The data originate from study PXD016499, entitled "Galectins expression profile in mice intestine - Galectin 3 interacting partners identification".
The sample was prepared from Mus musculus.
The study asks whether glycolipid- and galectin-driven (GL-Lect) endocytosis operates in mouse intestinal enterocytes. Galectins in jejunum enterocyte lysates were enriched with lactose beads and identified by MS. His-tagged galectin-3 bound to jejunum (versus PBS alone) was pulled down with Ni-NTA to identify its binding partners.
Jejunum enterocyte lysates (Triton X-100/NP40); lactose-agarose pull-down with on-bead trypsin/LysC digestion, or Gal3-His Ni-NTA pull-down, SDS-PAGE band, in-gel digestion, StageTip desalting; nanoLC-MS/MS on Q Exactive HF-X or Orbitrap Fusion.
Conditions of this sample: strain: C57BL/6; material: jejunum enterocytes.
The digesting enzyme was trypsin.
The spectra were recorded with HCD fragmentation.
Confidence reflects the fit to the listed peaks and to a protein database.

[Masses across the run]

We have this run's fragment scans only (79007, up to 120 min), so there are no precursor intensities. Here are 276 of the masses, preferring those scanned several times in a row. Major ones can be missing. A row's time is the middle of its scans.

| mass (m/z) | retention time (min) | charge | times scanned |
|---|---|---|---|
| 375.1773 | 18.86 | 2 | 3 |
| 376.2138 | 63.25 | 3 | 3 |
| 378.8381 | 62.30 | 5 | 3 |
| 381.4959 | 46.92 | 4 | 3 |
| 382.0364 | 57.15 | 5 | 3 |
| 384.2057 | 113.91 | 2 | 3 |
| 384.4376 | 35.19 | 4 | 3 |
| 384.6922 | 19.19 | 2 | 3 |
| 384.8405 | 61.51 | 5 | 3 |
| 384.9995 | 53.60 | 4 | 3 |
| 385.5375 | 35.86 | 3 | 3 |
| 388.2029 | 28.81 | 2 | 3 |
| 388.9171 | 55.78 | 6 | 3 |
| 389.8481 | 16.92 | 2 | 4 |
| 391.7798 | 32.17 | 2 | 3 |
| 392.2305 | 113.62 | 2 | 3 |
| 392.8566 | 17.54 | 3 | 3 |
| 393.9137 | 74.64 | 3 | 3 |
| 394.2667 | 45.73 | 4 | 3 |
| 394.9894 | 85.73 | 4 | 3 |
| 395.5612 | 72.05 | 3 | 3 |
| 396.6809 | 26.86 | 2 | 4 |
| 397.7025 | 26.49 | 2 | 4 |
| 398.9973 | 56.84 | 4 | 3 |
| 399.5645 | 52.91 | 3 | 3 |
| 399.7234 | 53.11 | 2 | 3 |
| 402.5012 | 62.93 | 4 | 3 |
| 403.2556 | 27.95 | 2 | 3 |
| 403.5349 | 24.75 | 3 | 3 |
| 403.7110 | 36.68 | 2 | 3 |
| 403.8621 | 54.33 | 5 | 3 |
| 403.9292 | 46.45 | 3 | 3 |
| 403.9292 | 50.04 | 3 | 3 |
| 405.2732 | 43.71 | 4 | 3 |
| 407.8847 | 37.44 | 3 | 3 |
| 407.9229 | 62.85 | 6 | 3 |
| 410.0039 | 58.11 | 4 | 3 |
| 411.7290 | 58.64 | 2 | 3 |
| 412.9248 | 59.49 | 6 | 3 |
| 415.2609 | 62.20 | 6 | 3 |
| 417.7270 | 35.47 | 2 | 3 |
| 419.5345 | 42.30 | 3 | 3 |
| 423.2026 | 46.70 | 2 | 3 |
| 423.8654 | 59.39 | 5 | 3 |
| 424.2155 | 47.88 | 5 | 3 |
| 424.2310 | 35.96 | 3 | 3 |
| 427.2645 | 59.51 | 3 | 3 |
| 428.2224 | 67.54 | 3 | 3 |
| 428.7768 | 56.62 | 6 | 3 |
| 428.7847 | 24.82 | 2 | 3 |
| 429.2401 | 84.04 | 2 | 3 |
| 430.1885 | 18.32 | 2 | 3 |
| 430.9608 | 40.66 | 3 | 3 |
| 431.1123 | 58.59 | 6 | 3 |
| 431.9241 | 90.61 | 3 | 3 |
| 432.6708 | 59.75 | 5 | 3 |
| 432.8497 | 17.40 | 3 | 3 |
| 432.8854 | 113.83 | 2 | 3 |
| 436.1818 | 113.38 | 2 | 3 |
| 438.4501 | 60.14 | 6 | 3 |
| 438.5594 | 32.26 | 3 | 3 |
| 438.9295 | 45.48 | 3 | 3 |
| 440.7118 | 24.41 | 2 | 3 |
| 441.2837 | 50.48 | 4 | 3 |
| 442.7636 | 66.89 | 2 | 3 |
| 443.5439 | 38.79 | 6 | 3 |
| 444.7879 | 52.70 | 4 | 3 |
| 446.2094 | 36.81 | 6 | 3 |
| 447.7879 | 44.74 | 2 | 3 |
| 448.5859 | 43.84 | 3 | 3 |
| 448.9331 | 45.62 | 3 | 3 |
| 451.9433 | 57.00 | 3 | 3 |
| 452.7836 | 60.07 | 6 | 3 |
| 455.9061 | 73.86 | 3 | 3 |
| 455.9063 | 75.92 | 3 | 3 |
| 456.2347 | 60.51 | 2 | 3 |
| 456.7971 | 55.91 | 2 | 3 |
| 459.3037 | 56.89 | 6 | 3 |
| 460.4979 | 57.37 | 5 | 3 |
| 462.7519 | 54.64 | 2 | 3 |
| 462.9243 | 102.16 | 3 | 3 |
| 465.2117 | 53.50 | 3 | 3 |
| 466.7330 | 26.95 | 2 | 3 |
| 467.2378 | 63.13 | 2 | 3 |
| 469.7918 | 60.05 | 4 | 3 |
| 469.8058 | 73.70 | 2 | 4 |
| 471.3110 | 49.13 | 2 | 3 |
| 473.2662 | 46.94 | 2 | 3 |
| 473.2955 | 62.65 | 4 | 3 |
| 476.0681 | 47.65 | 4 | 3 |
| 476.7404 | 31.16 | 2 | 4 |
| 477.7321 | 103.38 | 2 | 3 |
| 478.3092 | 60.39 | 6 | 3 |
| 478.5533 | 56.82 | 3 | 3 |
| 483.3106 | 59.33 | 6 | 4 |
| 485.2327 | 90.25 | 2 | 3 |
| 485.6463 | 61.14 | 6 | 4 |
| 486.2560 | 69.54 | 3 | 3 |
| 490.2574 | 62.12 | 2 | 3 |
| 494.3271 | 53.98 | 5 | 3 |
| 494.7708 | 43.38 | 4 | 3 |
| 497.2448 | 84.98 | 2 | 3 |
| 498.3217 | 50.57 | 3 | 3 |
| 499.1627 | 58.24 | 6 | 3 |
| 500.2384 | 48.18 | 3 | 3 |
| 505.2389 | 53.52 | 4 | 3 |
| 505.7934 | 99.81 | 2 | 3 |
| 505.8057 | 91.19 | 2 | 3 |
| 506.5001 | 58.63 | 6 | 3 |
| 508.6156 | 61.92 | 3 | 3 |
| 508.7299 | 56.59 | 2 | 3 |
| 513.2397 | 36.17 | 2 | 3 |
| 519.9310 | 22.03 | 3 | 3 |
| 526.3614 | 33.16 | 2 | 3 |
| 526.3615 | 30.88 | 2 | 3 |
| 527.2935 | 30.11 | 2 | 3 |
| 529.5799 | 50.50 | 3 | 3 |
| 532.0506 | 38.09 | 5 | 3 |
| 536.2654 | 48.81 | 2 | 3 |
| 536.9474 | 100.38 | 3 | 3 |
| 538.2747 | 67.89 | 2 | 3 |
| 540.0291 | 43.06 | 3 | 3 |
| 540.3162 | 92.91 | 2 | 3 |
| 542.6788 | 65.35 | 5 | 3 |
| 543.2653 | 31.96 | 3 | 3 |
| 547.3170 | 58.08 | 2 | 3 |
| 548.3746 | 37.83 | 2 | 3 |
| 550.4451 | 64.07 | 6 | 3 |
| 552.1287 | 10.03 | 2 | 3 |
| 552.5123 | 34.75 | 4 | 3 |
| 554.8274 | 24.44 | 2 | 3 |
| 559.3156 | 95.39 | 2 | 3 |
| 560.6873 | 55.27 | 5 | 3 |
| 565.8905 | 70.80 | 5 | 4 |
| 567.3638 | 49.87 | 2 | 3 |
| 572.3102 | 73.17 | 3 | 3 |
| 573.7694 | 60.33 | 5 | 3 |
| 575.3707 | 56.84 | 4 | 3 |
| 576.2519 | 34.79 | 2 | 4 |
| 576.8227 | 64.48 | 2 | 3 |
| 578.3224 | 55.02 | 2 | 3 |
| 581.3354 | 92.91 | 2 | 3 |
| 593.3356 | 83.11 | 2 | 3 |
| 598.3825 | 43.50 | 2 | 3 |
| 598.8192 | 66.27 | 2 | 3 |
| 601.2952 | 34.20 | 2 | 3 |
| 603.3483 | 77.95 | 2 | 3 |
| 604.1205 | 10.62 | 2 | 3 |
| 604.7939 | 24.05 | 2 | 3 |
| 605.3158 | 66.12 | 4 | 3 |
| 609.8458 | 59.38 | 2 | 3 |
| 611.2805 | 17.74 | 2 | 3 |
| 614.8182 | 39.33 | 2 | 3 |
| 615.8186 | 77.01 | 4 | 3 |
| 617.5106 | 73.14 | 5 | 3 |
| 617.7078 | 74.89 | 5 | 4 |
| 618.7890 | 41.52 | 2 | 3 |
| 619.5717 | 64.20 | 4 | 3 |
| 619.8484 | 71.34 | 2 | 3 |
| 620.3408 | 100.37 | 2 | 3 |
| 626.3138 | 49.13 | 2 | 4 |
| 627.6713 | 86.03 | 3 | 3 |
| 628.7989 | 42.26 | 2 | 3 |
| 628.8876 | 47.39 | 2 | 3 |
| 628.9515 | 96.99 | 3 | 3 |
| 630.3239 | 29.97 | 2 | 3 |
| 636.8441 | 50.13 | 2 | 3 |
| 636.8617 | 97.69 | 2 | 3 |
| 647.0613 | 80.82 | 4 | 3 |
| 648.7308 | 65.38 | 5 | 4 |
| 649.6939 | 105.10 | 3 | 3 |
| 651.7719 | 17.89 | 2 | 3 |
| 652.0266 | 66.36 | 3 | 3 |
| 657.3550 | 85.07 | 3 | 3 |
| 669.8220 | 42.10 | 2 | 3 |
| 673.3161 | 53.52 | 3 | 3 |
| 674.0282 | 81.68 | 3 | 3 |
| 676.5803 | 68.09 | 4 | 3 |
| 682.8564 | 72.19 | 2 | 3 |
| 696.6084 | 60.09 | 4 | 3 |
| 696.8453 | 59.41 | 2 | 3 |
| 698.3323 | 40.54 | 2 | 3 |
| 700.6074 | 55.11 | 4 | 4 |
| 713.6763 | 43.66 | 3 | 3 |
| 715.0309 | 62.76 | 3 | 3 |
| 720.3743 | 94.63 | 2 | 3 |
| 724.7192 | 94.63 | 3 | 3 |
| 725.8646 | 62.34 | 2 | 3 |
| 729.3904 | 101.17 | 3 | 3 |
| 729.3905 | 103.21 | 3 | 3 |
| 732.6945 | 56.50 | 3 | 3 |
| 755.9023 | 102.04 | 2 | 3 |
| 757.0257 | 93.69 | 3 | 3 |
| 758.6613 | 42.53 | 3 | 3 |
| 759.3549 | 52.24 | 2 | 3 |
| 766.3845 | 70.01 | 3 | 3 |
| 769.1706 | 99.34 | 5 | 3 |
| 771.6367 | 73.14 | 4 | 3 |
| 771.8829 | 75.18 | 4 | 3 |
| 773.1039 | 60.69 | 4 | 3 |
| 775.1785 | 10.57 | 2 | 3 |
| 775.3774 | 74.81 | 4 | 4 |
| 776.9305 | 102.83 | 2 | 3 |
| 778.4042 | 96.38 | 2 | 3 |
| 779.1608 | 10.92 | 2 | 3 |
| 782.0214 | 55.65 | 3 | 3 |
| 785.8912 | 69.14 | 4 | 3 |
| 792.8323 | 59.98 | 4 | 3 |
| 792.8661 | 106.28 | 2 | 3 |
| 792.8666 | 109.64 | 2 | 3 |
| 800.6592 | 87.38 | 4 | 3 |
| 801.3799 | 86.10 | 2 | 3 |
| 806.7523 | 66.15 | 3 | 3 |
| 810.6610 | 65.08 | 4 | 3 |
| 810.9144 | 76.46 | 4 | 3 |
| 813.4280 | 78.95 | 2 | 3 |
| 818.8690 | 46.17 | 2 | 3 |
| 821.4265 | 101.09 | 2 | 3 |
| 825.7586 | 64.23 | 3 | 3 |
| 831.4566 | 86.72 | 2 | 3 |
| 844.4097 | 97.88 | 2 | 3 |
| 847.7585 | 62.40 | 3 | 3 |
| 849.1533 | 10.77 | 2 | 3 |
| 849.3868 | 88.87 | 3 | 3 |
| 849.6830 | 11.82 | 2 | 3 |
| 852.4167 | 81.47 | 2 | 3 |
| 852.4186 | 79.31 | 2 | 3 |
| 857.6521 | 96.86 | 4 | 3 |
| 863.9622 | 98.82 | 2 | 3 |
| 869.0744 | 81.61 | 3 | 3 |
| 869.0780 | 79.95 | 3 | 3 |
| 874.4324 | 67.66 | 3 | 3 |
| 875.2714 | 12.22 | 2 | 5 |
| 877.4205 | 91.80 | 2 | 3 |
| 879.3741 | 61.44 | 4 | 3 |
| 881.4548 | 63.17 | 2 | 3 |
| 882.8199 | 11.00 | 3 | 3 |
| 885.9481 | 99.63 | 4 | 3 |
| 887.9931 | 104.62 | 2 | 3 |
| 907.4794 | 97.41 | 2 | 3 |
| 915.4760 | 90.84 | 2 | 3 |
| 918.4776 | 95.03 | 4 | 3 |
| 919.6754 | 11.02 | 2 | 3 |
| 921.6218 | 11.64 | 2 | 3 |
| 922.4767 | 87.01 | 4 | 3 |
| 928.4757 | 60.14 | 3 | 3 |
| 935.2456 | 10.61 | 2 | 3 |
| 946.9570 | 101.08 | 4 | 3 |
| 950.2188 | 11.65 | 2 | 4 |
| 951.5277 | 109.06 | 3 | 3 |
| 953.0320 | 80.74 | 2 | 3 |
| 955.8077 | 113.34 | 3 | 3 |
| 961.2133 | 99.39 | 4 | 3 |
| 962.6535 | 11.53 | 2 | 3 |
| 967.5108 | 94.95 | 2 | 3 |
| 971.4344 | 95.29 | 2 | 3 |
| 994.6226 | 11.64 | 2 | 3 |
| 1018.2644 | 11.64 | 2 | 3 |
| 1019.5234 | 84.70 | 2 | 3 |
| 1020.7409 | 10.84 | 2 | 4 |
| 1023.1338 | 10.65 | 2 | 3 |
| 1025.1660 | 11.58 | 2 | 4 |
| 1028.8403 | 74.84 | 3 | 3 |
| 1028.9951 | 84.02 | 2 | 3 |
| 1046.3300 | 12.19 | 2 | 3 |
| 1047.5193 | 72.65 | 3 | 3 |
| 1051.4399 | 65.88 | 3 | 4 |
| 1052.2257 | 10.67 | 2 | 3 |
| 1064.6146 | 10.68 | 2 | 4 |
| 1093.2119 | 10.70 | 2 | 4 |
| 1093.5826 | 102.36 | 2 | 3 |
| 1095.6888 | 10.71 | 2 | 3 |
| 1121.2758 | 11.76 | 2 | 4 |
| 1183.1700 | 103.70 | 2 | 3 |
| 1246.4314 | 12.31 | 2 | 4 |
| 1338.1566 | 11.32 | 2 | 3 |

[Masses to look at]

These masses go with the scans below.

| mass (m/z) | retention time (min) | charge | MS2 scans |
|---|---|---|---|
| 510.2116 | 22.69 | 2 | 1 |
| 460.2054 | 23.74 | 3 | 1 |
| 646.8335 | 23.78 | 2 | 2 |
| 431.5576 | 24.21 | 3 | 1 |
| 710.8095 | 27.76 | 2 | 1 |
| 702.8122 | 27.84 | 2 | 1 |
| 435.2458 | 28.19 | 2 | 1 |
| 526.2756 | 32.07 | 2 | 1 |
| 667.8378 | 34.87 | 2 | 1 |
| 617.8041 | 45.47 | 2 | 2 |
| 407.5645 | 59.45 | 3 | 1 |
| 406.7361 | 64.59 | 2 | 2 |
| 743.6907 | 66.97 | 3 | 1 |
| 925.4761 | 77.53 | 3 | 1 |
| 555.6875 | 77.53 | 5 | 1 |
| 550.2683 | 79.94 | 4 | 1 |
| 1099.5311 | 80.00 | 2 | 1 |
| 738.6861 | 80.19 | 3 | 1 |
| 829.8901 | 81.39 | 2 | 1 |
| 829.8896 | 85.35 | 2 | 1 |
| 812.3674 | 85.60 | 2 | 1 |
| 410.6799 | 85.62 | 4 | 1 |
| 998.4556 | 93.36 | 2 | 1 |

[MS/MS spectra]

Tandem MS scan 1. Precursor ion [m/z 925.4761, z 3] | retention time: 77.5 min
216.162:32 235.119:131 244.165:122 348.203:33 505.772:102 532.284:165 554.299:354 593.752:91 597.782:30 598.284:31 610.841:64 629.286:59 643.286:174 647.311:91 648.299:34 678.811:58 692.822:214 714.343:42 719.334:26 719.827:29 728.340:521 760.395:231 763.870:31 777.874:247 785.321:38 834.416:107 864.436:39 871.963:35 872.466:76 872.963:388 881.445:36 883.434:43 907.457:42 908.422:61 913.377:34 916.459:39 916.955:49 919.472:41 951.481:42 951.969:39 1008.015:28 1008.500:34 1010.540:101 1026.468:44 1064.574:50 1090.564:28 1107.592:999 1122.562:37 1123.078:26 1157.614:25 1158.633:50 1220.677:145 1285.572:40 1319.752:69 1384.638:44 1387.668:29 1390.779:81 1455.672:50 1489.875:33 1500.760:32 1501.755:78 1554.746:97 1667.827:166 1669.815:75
Call: KTC(cam)EEHQLC(cam)VVAVLPHILDTGAAGR
Estimated probability: 0.99
Marked peaks:
532.284: y6
647.311: y7
760.395: y8
1010.540: y10
505.772: y10++
1107.592: y11
554.299: y11++
1220.677: y12
610.841: y12++
1319.752: y13
1390.779: y14
785.321: b6
913.377: b7
1026.468: b8
593.752: b9++
1285.572: b10
643.286: b10++
1384.638: b11
692.822: b11++
1455.672: b12
728.340: b12++
1554.746: b13
777.874: b13++
1667.827: b14
834.416: b14++
951.481: b16++
1008.015: b17++
1090.564: y11-NH3
719.334: b12-H2O++
719.827: b12-NH3++
919.472: parent-H2O+++
235.119: int(PH)
348.203: int(LPH)

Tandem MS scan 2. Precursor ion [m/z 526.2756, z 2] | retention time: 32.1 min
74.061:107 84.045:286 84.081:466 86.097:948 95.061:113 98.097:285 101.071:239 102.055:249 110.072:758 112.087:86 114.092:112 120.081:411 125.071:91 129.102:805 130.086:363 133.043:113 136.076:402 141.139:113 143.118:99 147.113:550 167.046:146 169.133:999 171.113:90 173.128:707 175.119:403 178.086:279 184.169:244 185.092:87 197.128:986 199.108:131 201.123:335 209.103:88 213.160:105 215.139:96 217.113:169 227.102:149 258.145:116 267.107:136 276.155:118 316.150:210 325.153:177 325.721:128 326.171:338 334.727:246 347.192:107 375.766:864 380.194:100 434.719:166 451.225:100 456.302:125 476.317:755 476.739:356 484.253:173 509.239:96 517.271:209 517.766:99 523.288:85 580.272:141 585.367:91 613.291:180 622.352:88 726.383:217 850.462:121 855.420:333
Call: (+26)-VAEIEHAEK
Estimated probability: 0.35
Lower-ranked matches: other, 0.65
Marked peaks:
147.113: y1
276.155: y2
347.192: y3
484.253: y4
613.291: y5
726.383: y6
855.420: y7
197.128: b2
326.171: b3
129.102: y1-H2O
130.086: y1-NH3
258.145: y2-H2O
98.097: a1
169.133: a2
517.271: parent-H2O++
517.766: parent-NH3++
380.194: int(IEH)
84.045: imm(E-H2O)
84.081: imm(K-NH3)
86.097: imm(L/I)
102.055: imm(E)
110.072: imm(H)

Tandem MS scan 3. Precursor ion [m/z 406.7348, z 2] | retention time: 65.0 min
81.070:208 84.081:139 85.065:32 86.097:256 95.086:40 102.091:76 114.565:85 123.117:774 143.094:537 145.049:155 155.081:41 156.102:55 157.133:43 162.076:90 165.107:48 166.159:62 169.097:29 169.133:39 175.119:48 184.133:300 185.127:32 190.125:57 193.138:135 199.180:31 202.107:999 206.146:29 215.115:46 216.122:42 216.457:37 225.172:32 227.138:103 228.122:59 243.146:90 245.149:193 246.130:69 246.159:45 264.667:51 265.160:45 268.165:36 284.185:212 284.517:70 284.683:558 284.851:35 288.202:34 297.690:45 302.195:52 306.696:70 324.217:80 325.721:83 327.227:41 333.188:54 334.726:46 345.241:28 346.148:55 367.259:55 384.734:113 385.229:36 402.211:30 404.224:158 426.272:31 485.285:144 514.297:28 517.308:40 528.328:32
Call: (pyro)-QALIASAR
Estimated probability: 0.90
Marked peaks:
175.119: y1
333.188: y3
404.224: y4
517.308: y5
306.696: y6-H2O++
155.081: a2
268.165: a3
86.097: imm(L/I)

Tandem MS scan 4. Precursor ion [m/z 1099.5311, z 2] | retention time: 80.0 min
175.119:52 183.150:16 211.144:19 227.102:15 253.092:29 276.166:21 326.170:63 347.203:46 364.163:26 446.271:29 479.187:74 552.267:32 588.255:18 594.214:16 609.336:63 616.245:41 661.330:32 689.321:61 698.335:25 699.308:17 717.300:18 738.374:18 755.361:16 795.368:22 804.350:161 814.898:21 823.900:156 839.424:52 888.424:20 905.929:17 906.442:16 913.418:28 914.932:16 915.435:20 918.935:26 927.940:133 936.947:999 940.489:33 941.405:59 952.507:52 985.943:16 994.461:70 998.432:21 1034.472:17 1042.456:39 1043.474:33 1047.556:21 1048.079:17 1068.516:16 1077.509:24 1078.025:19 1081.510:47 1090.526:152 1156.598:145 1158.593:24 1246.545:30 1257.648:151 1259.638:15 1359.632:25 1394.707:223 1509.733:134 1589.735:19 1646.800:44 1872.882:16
Call: (+26)-IADPEHDHTGFLTEYVATR
Estimated probability: 0.85
Lower-ranked matches: other, 0.15
Marked peaks:
175.119: y1
276.166: y2
347.203: y3
446.271: y4
609.336: y5
738.374: y6
839.424: y7
952.507: y8
1156.598: y10
1257.648: y11
1394.707: y12
1509.733: y13
755.361: y13++
1646.800: y14
823.900: y14++
888.424: y15++
1872.882: y16
936.947: y16++
994.461: y17++
211.144: b2
326.170: b3
552.267: b5
689.321: b6
804.350: b7
941.405: b8
1042.456: b9
1246.545: b11
1359.632: b12
1589.735: b14
795.368: b14++
814.898: y14-H2O++
927.940: y16-H2O++
985.943: y17-NH3++
183.150: a2
661.330: a6
913.418: a8
1090.526: parent-H2O++
227.102: int(PE)
253.092: int(HD)
364.163: int(PEH)
479.187: int(DPEH)
616.245: int(PEHDH)
717.300: int(PEHDHT)

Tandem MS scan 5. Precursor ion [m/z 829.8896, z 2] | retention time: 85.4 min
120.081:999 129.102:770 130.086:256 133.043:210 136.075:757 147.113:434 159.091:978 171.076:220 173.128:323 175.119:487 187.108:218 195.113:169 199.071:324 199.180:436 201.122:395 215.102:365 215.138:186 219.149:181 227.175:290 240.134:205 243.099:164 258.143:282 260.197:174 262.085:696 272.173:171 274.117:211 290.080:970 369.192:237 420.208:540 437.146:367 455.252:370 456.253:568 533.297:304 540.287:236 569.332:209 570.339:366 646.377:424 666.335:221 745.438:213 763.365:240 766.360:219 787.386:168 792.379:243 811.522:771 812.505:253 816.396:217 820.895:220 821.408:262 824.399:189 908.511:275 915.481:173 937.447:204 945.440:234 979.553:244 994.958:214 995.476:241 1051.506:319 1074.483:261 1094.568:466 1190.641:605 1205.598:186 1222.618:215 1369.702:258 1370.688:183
Call: C(cam)EFQDAYVLLSE(cam)K
Estimated probability: 0.65
Lower-ranked matches: other, 0.35
Marked peaks:
147.113: y1
420.208: y3
533.297: y4
646.377: y5
745.438: y6
908.511: y7
979.553: y8
1094.568: y9
1222.618: y10
1369.702: y11
290.080: b2
437.146: b3
129.102: y1-H2O
130.086: y1-NH3
1205.598: y10-NH3
133.043: a1
262.085: a2
820.895: parent-H2O++
120.081: imm(F)
136.075: imm(Y)

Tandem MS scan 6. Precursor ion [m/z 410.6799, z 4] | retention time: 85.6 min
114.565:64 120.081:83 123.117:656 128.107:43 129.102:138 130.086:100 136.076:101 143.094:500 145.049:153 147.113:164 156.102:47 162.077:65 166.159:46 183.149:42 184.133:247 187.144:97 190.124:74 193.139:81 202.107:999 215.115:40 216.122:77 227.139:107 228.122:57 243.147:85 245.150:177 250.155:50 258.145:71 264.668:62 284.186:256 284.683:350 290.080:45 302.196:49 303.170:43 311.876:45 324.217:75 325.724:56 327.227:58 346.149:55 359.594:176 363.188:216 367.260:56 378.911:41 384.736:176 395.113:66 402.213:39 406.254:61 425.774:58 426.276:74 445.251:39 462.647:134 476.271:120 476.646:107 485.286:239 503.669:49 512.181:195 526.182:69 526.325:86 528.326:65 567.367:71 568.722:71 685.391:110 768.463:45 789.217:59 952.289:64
Call: C(cam)EFQDAYVLLSEK with a calcium ion in place of two protons (+37.947 Da) (unlocalised)
Estimated probability: 0.40
Lower-ranked matches: other, 0.60
Marked peaks:
147.113: y1
363.188: y3
476.271: y4
290.080: b2
789.217: b6
952.289: b7
129.102: y1-H2O
130.086: y1-NH3
258.145: y2-H2O
120.081: imm(F)
136.076: imm(Y)

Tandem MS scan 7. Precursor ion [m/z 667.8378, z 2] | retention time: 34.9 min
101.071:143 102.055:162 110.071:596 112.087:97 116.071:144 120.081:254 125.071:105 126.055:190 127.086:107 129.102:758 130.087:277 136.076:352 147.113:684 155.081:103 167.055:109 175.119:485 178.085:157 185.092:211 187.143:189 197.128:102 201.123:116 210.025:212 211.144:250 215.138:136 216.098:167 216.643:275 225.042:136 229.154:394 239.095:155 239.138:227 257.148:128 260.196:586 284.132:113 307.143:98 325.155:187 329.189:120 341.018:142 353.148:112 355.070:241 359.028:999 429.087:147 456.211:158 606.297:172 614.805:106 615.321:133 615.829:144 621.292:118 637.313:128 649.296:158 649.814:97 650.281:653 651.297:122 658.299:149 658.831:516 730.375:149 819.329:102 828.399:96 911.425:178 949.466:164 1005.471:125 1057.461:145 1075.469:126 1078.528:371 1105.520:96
Call: (ac)-TLEESKETDIK
Estimated probability: 0.70
Lower-ranked matches: other, 0.30
Marked peaks:
147.113: y1
260.196: y2
949.466: y8
1078.528: y9
257.148: b2
730.375: b6
1075.469: b9
129.102: y1-H2O
130.087: y1-NH3
239.138: b2-H2O
1057.461: b9-H2O
116.071: a1
229.154: a2
658.831: parent-H2O++
102.055: imm(E)

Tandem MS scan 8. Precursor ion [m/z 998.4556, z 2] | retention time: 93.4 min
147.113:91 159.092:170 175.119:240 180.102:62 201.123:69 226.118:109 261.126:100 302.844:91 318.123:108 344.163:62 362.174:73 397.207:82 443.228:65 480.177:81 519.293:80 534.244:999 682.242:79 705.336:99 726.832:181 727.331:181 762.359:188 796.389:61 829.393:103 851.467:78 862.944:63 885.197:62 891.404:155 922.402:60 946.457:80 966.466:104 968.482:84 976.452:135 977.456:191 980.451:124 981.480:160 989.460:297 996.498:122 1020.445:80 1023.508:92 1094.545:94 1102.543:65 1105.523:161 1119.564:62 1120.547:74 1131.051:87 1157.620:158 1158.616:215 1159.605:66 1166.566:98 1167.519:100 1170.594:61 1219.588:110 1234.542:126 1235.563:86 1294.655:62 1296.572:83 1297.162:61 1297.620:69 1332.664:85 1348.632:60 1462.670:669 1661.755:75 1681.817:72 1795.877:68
Call: (ac)-SATIEREFEELDAQC(cam)R
Estimated probability: 0.99
Marked peaks:
175.119: y1
534.244: y4
762.359: y6
891.404: y7
1020.445: y8
1167.519: y9
1296.572: y10
726.832: y11++
829.393: b7
1105.523: b9
1234.542: b10
1462.670: b12
1661.755: b14
318.123: y2-NH3
397.207: b4-H2O
989.460: parent-H2O++
727.331: y11++ 13C

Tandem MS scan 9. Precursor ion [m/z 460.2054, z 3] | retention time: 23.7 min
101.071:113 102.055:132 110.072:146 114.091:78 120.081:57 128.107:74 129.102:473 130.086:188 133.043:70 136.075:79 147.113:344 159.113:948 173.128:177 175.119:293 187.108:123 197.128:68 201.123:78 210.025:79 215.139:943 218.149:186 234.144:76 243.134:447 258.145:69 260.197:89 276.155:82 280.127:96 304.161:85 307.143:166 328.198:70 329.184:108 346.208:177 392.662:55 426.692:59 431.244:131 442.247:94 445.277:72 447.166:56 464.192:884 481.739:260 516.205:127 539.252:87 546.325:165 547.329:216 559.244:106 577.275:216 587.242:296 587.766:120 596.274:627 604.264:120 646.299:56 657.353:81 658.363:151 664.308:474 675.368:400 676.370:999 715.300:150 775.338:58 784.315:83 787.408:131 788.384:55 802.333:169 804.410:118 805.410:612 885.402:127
Call: DDREAQSIC(cam)ER
Estimated probability: 0.99
Marked peaks:
175.119: y1
304.161: y2
464.192: y3
577.275: y4
664.308: y5
516.205: b4
587.242: b5
715.300: b6
802.333: b7
447.166: y3-NH3
646.299: y5-H2O
775.338: y6-NH3
784.315: b7-H2O
392.662: b7-H2O++
559.244: a5
329.184: int(QSI)
101.071: imm(Q)
102.055: imm(E)
133.043: imm(C(cam))

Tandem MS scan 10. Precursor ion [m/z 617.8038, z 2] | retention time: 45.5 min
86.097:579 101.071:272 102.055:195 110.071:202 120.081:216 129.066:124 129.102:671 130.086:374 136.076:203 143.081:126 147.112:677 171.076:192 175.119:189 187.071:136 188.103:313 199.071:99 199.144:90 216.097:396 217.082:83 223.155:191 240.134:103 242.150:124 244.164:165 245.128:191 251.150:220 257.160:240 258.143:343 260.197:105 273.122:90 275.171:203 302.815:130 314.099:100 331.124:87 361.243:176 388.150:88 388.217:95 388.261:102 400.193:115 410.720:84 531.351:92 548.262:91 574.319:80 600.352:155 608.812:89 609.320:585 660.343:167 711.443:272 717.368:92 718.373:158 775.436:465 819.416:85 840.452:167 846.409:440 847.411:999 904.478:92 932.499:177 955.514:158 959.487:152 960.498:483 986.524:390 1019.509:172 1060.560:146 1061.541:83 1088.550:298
Call: NTDEPM(ox)GITLK
Estimated probability: 0.99
Marked peaks:
147.112: y1
260.197: y2
361.243: y3
531.351: y5
775.436: y7
388.217: y7++
904.478: y8
1019.509: y9
216.097: b2
331.124: b3
129.102: y1-H2O
130.086: y1-NH3
711.443: y7-CH4SO
955.514: y9-CH4SO
199.071: b2-NH3
314.099: b3-NH3
188.103: a2
86.097: imm(L/I)
102.055: imm(E)
Another precursor seems to contribute: RNEFLGELQK [z=2] - y2 275.171, b3 400.193, y5 574.319, b5 660.343, b6 717.368, b7 846.409, b8 959.487

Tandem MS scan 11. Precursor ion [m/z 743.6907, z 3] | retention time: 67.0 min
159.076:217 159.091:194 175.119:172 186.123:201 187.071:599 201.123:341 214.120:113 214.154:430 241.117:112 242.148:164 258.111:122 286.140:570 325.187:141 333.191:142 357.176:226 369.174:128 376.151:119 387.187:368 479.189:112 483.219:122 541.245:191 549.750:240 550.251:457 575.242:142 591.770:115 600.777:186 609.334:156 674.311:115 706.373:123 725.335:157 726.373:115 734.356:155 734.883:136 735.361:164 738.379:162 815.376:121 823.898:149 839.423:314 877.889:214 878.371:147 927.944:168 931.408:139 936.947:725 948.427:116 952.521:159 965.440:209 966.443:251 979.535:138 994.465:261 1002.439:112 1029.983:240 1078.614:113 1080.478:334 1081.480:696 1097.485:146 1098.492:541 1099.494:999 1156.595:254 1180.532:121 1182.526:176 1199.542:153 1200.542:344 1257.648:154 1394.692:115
Compared with scan 4, the neutral mass is about 31.00 Da heavier. Recurring here: scan 4's y7, y8, y10, y11, y12, y14++, y16++ and y17++. Moved by the same mass: scan 4's b2 to 242.148, b3 to 357.176.
Call: (cam)-IADPEHDHTGFLTEYVATR
Estimated probability: 0.80
Lower-ranked matches: other, 0.20
Marked peaks:
175.119: y1
609.334: y5
738.379: y6
839.423: y7
952.521: y8
1156.595: y10
1257.648: y11
1394.692: y12
823.898: y14++
936.947: y16++
994.465: y17++
1029.983: y18++
242.148: b2
357.176: b3
815.376: y14-NH3++
927.944: y16-H2O++
214.154: a2
479.189: int(DPEH)

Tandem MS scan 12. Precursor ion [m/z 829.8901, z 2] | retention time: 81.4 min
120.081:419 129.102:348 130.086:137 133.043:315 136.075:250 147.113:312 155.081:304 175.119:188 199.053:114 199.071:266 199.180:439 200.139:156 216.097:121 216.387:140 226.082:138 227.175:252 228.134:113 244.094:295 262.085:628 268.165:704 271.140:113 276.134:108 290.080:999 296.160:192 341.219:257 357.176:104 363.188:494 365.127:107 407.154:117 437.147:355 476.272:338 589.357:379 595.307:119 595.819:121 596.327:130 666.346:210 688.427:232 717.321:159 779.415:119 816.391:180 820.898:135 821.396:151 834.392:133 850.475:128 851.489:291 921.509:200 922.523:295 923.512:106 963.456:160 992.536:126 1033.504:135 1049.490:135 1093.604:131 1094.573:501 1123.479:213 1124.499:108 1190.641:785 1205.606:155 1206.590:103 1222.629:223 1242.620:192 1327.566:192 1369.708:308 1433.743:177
Call: C(cam)EFQD(cam)AYVLLSEK
Estimated probability: 0.90
Marked peaks:
147.113: y1
363.188: y3
476.272: y4
589.357: y5
688.427: y6
851.489: y7
922.523: y8
1094.573: y9
1222.629: y10
1369.708: y11
290.080: b2
437.147: b3
129.102: y1-H2O
130.086: y1-NH3
1205.606: y10-NH3
133.043: a1
262.085: a2
199.180: int(LL-CO)
216.097: int(D(cam)A-CO)
227.175: int(LL)
244.094: int(D(cam)A)
276.134: int(FQ)
407.154: int(D(cam)AY)
120.081: imm(F)
136.075: imm(Y)

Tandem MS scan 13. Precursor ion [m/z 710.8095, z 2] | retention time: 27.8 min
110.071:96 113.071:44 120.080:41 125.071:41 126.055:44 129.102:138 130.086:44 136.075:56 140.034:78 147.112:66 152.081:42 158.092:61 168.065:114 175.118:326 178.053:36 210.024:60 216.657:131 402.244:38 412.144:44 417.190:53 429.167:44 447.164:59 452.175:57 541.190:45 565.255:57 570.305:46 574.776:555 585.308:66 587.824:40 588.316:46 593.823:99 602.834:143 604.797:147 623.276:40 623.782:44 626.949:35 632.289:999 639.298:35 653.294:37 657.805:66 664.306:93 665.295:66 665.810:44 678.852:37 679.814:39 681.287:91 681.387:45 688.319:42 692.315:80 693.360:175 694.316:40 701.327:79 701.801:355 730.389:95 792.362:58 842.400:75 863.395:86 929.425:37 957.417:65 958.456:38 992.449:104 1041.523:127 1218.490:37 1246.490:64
Call: (ac)-DDREAQSIC(cam)ER
Estimated probability: 0.80
Lower-ranked matches: other, 0.20
Marked peaks:
175.118: y1
664.306: y5
792.362: y6
863.395: y7
992.449: y8
574.776: y9++
632.289: y10++
429.167: b3
957.417: b8
1246.490: b10
158.092: y1-NH3
447.164: y3-NH3
623.276: y10-H2O++
623.782: y10-NH3++
412.144: b3-NH3
541.190: b4-NH3
929.425: a8
701.801: parent-H2O++

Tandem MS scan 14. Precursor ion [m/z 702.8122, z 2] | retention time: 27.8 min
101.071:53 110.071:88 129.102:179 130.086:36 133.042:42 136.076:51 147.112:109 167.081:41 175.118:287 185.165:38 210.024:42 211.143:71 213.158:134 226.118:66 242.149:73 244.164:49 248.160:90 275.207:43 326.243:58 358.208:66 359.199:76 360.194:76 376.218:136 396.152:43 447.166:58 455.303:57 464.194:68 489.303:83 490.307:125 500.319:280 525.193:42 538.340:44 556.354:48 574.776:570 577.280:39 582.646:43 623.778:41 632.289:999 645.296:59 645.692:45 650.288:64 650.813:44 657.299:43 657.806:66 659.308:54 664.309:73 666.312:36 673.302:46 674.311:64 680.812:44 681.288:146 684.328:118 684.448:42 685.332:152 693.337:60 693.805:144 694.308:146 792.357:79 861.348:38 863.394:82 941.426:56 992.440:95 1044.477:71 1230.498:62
Compared with scan 9, the neutral mass is about 26.02 Da heavier. Recurring here: scan 9's y1, y3, y4 and y5.
Call: (+26)-DDREAQSIC(cam)ER
Estimated probability: 0.85
Lower-ranked matches: other, 0.15
Marked peaks:
175.118: y1
464.194: y3
577.280: y4
664.309: y5
792.357: y6
863.394: y7
992.440: y8
574.776: y9++
632.289: y10++
941.426: b8
1230.498: b10
447.166: y3-NH3
623.778: y10-NH3++
396.152: b3-NH3
525.193: b4-NH3
693.805: parent-H2O++
694.308: parent-NH3++
101.071: imm(Q)
133.042: imm(C(cam))

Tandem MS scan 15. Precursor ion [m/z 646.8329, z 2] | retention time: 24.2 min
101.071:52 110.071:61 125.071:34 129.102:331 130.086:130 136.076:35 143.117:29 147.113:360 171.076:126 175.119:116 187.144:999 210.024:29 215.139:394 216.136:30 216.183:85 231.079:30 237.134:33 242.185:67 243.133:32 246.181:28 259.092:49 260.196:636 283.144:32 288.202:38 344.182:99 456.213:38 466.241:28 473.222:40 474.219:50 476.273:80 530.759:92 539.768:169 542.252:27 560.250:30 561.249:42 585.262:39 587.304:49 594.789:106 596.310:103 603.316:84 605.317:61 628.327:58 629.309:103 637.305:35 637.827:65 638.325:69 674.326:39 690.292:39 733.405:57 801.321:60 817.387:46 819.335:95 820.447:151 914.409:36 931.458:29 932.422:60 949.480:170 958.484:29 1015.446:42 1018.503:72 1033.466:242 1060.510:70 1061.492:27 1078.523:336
Call: TLEESKETDIK
Estimated probability: 0.99
Marked peaks:
147.113: y1
260.196: y2
476.273: y4
605.317: y5
733.405: y6
820.447: y7
949.480: y8
1078.523: y9
539.768: y9++
596.310: y10++
215.139: b2
344.182: b3
473.222: b4
560.250: b5
817.387: b7
1033.466: b9
129.102: y1-H2O
130.086: y1-NH3
242.185: y2-H2O
587.304: y5-H2O
931.458: y8-H2O
466.241: y8-H2O++
1060.510: y9-H2O
1061.492: y9-NH3
530.759: y9-H2O++
542.252: b5-H2O
1015.446: b9-H2O
187.144: a2
637.827: parent-H2O++
638.325: parent-NH3++
216.136: int(SK)
243.133: int(LE)
259.092: int(EE)
474.219: int(EESK)

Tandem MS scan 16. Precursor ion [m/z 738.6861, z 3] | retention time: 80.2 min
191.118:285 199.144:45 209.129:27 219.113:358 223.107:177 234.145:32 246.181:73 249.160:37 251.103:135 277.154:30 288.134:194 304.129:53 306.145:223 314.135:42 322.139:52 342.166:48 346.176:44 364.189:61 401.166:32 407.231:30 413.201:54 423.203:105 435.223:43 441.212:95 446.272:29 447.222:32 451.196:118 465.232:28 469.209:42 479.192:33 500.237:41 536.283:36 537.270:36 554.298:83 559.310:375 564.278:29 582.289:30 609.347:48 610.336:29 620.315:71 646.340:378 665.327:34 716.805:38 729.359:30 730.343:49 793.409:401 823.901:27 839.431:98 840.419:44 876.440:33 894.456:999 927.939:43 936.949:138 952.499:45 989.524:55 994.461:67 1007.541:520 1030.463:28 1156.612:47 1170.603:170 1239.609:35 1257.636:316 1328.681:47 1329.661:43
Call: (ac)-IADPEHDHTGFLTEYVATR
Estimated probability: 0.35
Lower-ranked matches: other, 0.65
Marked peaks:
446.272: y4
609.347: y5
839.431: y7
952.499: y8
1156.612: y10
1257.636: y11
823.901: y14++
936.949: y16++
994.461: y17++
342.166: b3
620.315: y11-H2O++
927.939: y16-H2O++
209.129: b2-H2O
199.144: a2

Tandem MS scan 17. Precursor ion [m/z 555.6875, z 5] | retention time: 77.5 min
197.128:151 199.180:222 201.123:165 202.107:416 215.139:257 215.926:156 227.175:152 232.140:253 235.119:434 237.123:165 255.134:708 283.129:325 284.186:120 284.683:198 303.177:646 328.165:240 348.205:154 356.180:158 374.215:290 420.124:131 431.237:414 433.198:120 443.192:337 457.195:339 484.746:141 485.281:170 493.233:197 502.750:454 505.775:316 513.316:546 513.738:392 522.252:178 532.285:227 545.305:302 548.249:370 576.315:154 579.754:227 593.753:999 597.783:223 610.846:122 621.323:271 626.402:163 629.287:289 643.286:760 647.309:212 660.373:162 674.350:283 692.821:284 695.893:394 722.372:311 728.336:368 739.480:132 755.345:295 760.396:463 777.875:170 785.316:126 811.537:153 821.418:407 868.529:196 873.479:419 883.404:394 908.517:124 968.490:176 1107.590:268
Same neutral mass as scan 1, at another charge and at about the same time. The peaks in common include that scan's b12++, b13++, y6, y7, y8, y10++, y11 and y12++.
Call: KTC(cam)EEHQLC(cam)VVAVLPHILDTGAAGR
Estimated probability: 0.99
Marked peaks:
232.140: y2
303.177: y3
374.215: y4
431.237: y5
532.285: y6
647.309: y7
760.396: y8
873.479: y9
505.775: y10++
1107.590: y11
610.846: y12++
660.373: y13++
695.893: y14++
785.316: b6
457.195: b7++
513.738: b8++
593.753: b9++
643.286: b10++
692.821: b11++
728.336: b12++
777.875: b13++
199.180: int(IL-CO)
227.175: int(IL)
235.119: int(PH)
348.205: int(LPH)
576.315: int(PHILD)

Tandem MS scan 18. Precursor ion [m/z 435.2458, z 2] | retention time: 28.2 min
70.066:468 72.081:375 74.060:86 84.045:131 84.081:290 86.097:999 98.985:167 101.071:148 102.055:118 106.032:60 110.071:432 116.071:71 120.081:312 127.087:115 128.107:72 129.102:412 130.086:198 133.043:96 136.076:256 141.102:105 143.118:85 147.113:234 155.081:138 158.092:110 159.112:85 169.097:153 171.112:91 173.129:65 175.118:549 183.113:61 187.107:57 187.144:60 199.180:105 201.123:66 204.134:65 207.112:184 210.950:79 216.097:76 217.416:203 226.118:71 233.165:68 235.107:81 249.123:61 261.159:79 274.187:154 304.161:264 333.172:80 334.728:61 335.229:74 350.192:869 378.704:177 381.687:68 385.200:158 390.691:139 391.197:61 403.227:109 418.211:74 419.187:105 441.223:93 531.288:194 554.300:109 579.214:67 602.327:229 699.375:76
Call: LGPAQEVR
Estimated probability: 0.99
Marked peaks:
175.118: y1
274.187: y2
403.227: y3
531.288: y4
602.327: y5
699.375: y6
350.192: y6++
378.704: y7++
171.112: b2
158.092: y1-NH3
143.118: a2
127.087: int(GP-CO)
141.102: int(PA-CO)
155.081: int(GP)
169.097: int(PA)
226.118: int(GPA)
70.066: imm(P)
72.081: imm(V)
84.045: imm(E-H2O)
86.097: imm(L/I)
101.071: imm(Q)
102.055: imm(E)

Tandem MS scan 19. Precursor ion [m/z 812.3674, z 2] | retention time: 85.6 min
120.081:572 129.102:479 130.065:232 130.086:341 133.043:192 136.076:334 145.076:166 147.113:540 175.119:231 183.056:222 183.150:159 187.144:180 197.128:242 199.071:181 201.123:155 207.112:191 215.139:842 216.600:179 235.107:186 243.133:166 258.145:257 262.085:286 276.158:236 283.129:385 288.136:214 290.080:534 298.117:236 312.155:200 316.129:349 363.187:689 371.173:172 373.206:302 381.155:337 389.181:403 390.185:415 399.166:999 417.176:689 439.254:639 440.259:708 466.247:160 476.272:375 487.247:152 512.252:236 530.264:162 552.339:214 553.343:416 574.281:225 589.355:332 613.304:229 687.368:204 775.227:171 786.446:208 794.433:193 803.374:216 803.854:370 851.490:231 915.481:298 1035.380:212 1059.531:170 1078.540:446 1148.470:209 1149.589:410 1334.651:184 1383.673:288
Compared with scan 12, this peptide measures about 35.05 Da lighter. Shared peaks include scan 12's b2, y1, y3, y4, y5 and y7. Moved by the same mass: that scan's y9 to 1059.531, y11 to 1334.651.
Call: C(cam)EFQDAYVLLSEK, carrying a sodium ion in place of a proton (+21.982 Da) at an undetermined site
Estimated probability: 0.90
Marked peaks:
147.113: y1
276.158: y2
363.187: y3
476.272: y4
589.355: y5
851.490: y7
1059.531: y9
530.264: y9++
1334.651: y11
290.080: b2
1035.380: b8
1148.470: b9
129.102: y1-H2O
130.086: y1-NH3
258.145: y2-H2O
133.043: a1
262.085: a2
803.374: parent-H2O++
803.854: parent-NH3++
120.081: imm(F)
136.076: imm(Y)

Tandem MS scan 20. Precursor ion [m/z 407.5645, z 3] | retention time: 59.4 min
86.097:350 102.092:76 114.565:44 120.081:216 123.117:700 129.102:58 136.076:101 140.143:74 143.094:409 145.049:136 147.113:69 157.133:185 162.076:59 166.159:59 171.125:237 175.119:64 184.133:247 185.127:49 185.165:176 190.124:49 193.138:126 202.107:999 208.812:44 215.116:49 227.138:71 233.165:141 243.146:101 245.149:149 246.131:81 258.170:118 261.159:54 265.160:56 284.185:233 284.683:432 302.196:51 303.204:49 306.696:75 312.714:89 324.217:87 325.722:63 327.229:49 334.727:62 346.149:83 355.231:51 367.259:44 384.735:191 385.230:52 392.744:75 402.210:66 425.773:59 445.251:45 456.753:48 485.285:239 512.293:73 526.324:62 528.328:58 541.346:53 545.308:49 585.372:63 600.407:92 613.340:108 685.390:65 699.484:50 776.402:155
Call: ALFLYTSHLR
Estimated probability: 0.99
Marked peaks:
175.119: y1
512.293: y4
613.340: y5
776.402: y6
445.251: y7++
185.127: b2
157.133: a2
86.097: imm(L/I)
120.081: imm(F)
136.076: imm(Y)

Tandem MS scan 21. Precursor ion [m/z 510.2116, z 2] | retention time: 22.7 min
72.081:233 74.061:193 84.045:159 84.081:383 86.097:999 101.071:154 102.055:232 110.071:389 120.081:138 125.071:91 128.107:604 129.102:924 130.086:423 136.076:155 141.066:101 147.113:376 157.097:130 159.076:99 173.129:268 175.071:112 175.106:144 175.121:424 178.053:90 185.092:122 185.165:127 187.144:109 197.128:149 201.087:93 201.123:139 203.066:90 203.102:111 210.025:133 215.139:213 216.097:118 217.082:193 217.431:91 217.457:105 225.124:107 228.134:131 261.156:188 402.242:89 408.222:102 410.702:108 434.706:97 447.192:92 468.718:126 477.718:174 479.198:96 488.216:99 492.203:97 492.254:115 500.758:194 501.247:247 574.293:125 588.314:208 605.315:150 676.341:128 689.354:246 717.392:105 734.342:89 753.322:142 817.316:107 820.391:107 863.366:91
Call: TTDM(ox)M(ox)FGGK
Estimated probability: 0.99
Marked peaks:
147.113: y1
261.156: y3
408.222: y4
817.316: y7
203.102: b2
129.102: y1-H2O
130.086: y1-NH3
753.322: y7-CH4SO
185.092: b2-H2O
74.061: a1
175.106: a2
84.081: imm(K-NH3)
120.081: imm(F)

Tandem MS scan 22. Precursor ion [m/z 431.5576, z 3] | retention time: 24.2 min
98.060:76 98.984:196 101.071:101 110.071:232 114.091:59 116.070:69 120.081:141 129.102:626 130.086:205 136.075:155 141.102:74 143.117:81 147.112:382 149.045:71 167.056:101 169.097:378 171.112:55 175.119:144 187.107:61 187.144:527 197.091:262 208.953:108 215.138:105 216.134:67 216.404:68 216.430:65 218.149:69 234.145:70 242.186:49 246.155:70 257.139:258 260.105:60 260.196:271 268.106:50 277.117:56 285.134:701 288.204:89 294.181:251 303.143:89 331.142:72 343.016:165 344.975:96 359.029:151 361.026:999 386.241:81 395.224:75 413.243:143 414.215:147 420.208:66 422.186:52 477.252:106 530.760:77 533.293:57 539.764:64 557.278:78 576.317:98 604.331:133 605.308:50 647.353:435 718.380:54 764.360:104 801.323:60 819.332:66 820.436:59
The same neutral mass as scan 15, in a different charge state and at about the same time. Shared peaks include that scan's b2, y1, y2, y5, y7 and y9++.
Call: TLEESKETDIK
Estimated probability: 0.99
Marked peaks:
147.112: y1
260.196: y2
605.308: y5
820.436: y7
539.764: y9++
215.138: b2
129.102: y1-H2O
130.086: y1-NH3
242.186: y2-H2O
530.760: y9-H2O++
187.144: a2
Another precursor seems to contribute: VC(cam)ALGESK [z=2] - y2 234.145, b2 260.105, b3 331.142, y4 420.208, y5 533.293, y6 604.331, y7 764.360

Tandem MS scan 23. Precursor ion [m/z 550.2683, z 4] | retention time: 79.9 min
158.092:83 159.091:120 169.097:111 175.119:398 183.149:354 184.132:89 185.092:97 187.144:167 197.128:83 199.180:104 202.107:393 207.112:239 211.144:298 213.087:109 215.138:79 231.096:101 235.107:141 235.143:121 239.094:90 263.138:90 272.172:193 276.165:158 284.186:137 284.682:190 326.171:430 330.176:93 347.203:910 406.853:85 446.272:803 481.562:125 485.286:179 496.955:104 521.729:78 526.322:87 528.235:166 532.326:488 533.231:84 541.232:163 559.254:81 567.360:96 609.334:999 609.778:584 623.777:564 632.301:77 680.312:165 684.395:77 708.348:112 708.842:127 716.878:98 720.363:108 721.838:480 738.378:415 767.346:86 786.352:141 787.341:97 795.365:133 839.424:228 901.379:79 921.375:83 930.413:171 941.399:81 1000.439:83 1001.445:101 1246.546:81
The same neutral mass as scan 4, in a different charge state and at about the same time. Recurring here: scan 4's b14++, y1, y2, y3, y4, y5, y6 and y7.
Call: (+26)-IADPEHDHTGFLTEYVATR
Estimated probability: 0.85
Lower-ranked matches: other, 0.15
Marked peaks:
175.119: y1
276.165: y2
347.203: y3
446.272: y4
609.334: y5
738.378: y6
839.424: y7
211.144: b2
326.171: b3
521.729: b9++
1246.546: b11
623.777: b11++
680.312: b12++
795.365: b14++
158.092: y1-NH3
330.176: y3-NH3
720.363: y6-H2O
541.232: b10-H2O++
721.838: b13-H2O++
183.149: a2
185.092: int(DP-CO)
187.144: int(LT-CO)
197.128: int(LT-H2O)
213.087: int(DP)
215.138: int(LT)
231.096: int(TE)
235.143: int(YV-CO)
263.138: int(YV)

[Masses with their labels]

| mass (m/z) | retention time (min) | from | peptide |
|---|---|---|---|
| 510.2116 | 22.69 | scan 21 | TTDM(ox)M(ox)FGGK |
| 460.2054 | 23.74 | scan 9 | DDREAQSIC(cam)ER |
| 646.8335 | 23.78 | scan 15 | TLEESKETDIK |
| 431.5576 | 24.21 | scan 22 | TLEESKETDIK |
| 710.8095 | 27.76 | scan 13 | (ac)-DDREAQSIC(cam)ER (uncertain) |
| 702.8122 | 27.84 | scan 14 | (+26)-DDREAQSIC(cam)ER |
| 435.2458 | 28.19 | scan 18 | LGPAQEVR |
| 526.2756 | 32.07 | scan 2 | (+26)-VAEIEHAEK (only a guess) |
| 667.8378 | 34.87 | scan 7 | (ac)-TLEESKETDIK (uncertain) |
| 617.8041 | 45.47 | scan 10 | NTDEPM(ox)GITLK |
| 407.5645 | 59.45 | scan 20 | ALFLYTSHLR |
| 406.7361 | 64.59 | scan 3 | (pyro)-QALIASAR |
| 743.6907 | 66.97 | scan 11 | (cam)-IADPEHDHTGFLTEYVATR (uncertain) |
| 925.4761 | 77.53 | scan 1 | KTC(cam)EEHQLC(cam)VVAVLPHILDTGAAGR |
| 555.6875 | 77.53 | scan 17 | KTC(cam)EEHQLC(cam)VVAVLPHILDTGAAGR |
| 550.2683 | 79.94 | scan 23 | (+26)-IADPEHDHTGFLTEYVATR |
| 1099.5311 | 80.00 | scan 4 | (+26)-IADPEHDHTGFLTEYVATR |
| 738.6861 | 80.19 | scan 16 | (ac)-IADPEHDHTGFLTEYVATR (only a guess) |
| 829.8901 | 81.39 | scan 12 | C(cam)EFQD(cam)AYVLLSEK |
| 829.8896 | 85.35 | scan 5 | C(cam)EFQDAYVLLSE(cam)K (uncertain) |
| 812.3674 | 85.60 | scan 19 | C(cam)EFQDAYVLLSEK + a sodium ion in place of a proton (+21.982 Da) (site open) |
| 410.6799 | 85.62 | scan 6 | C(cam)EFQDAYVLLSEK plus a calcium ion in place of two protons (+37.947 Da), site not determined (only a guess) |
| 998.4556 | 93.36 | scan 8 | (ac)-SATIEREFEELDAQC(cam)R |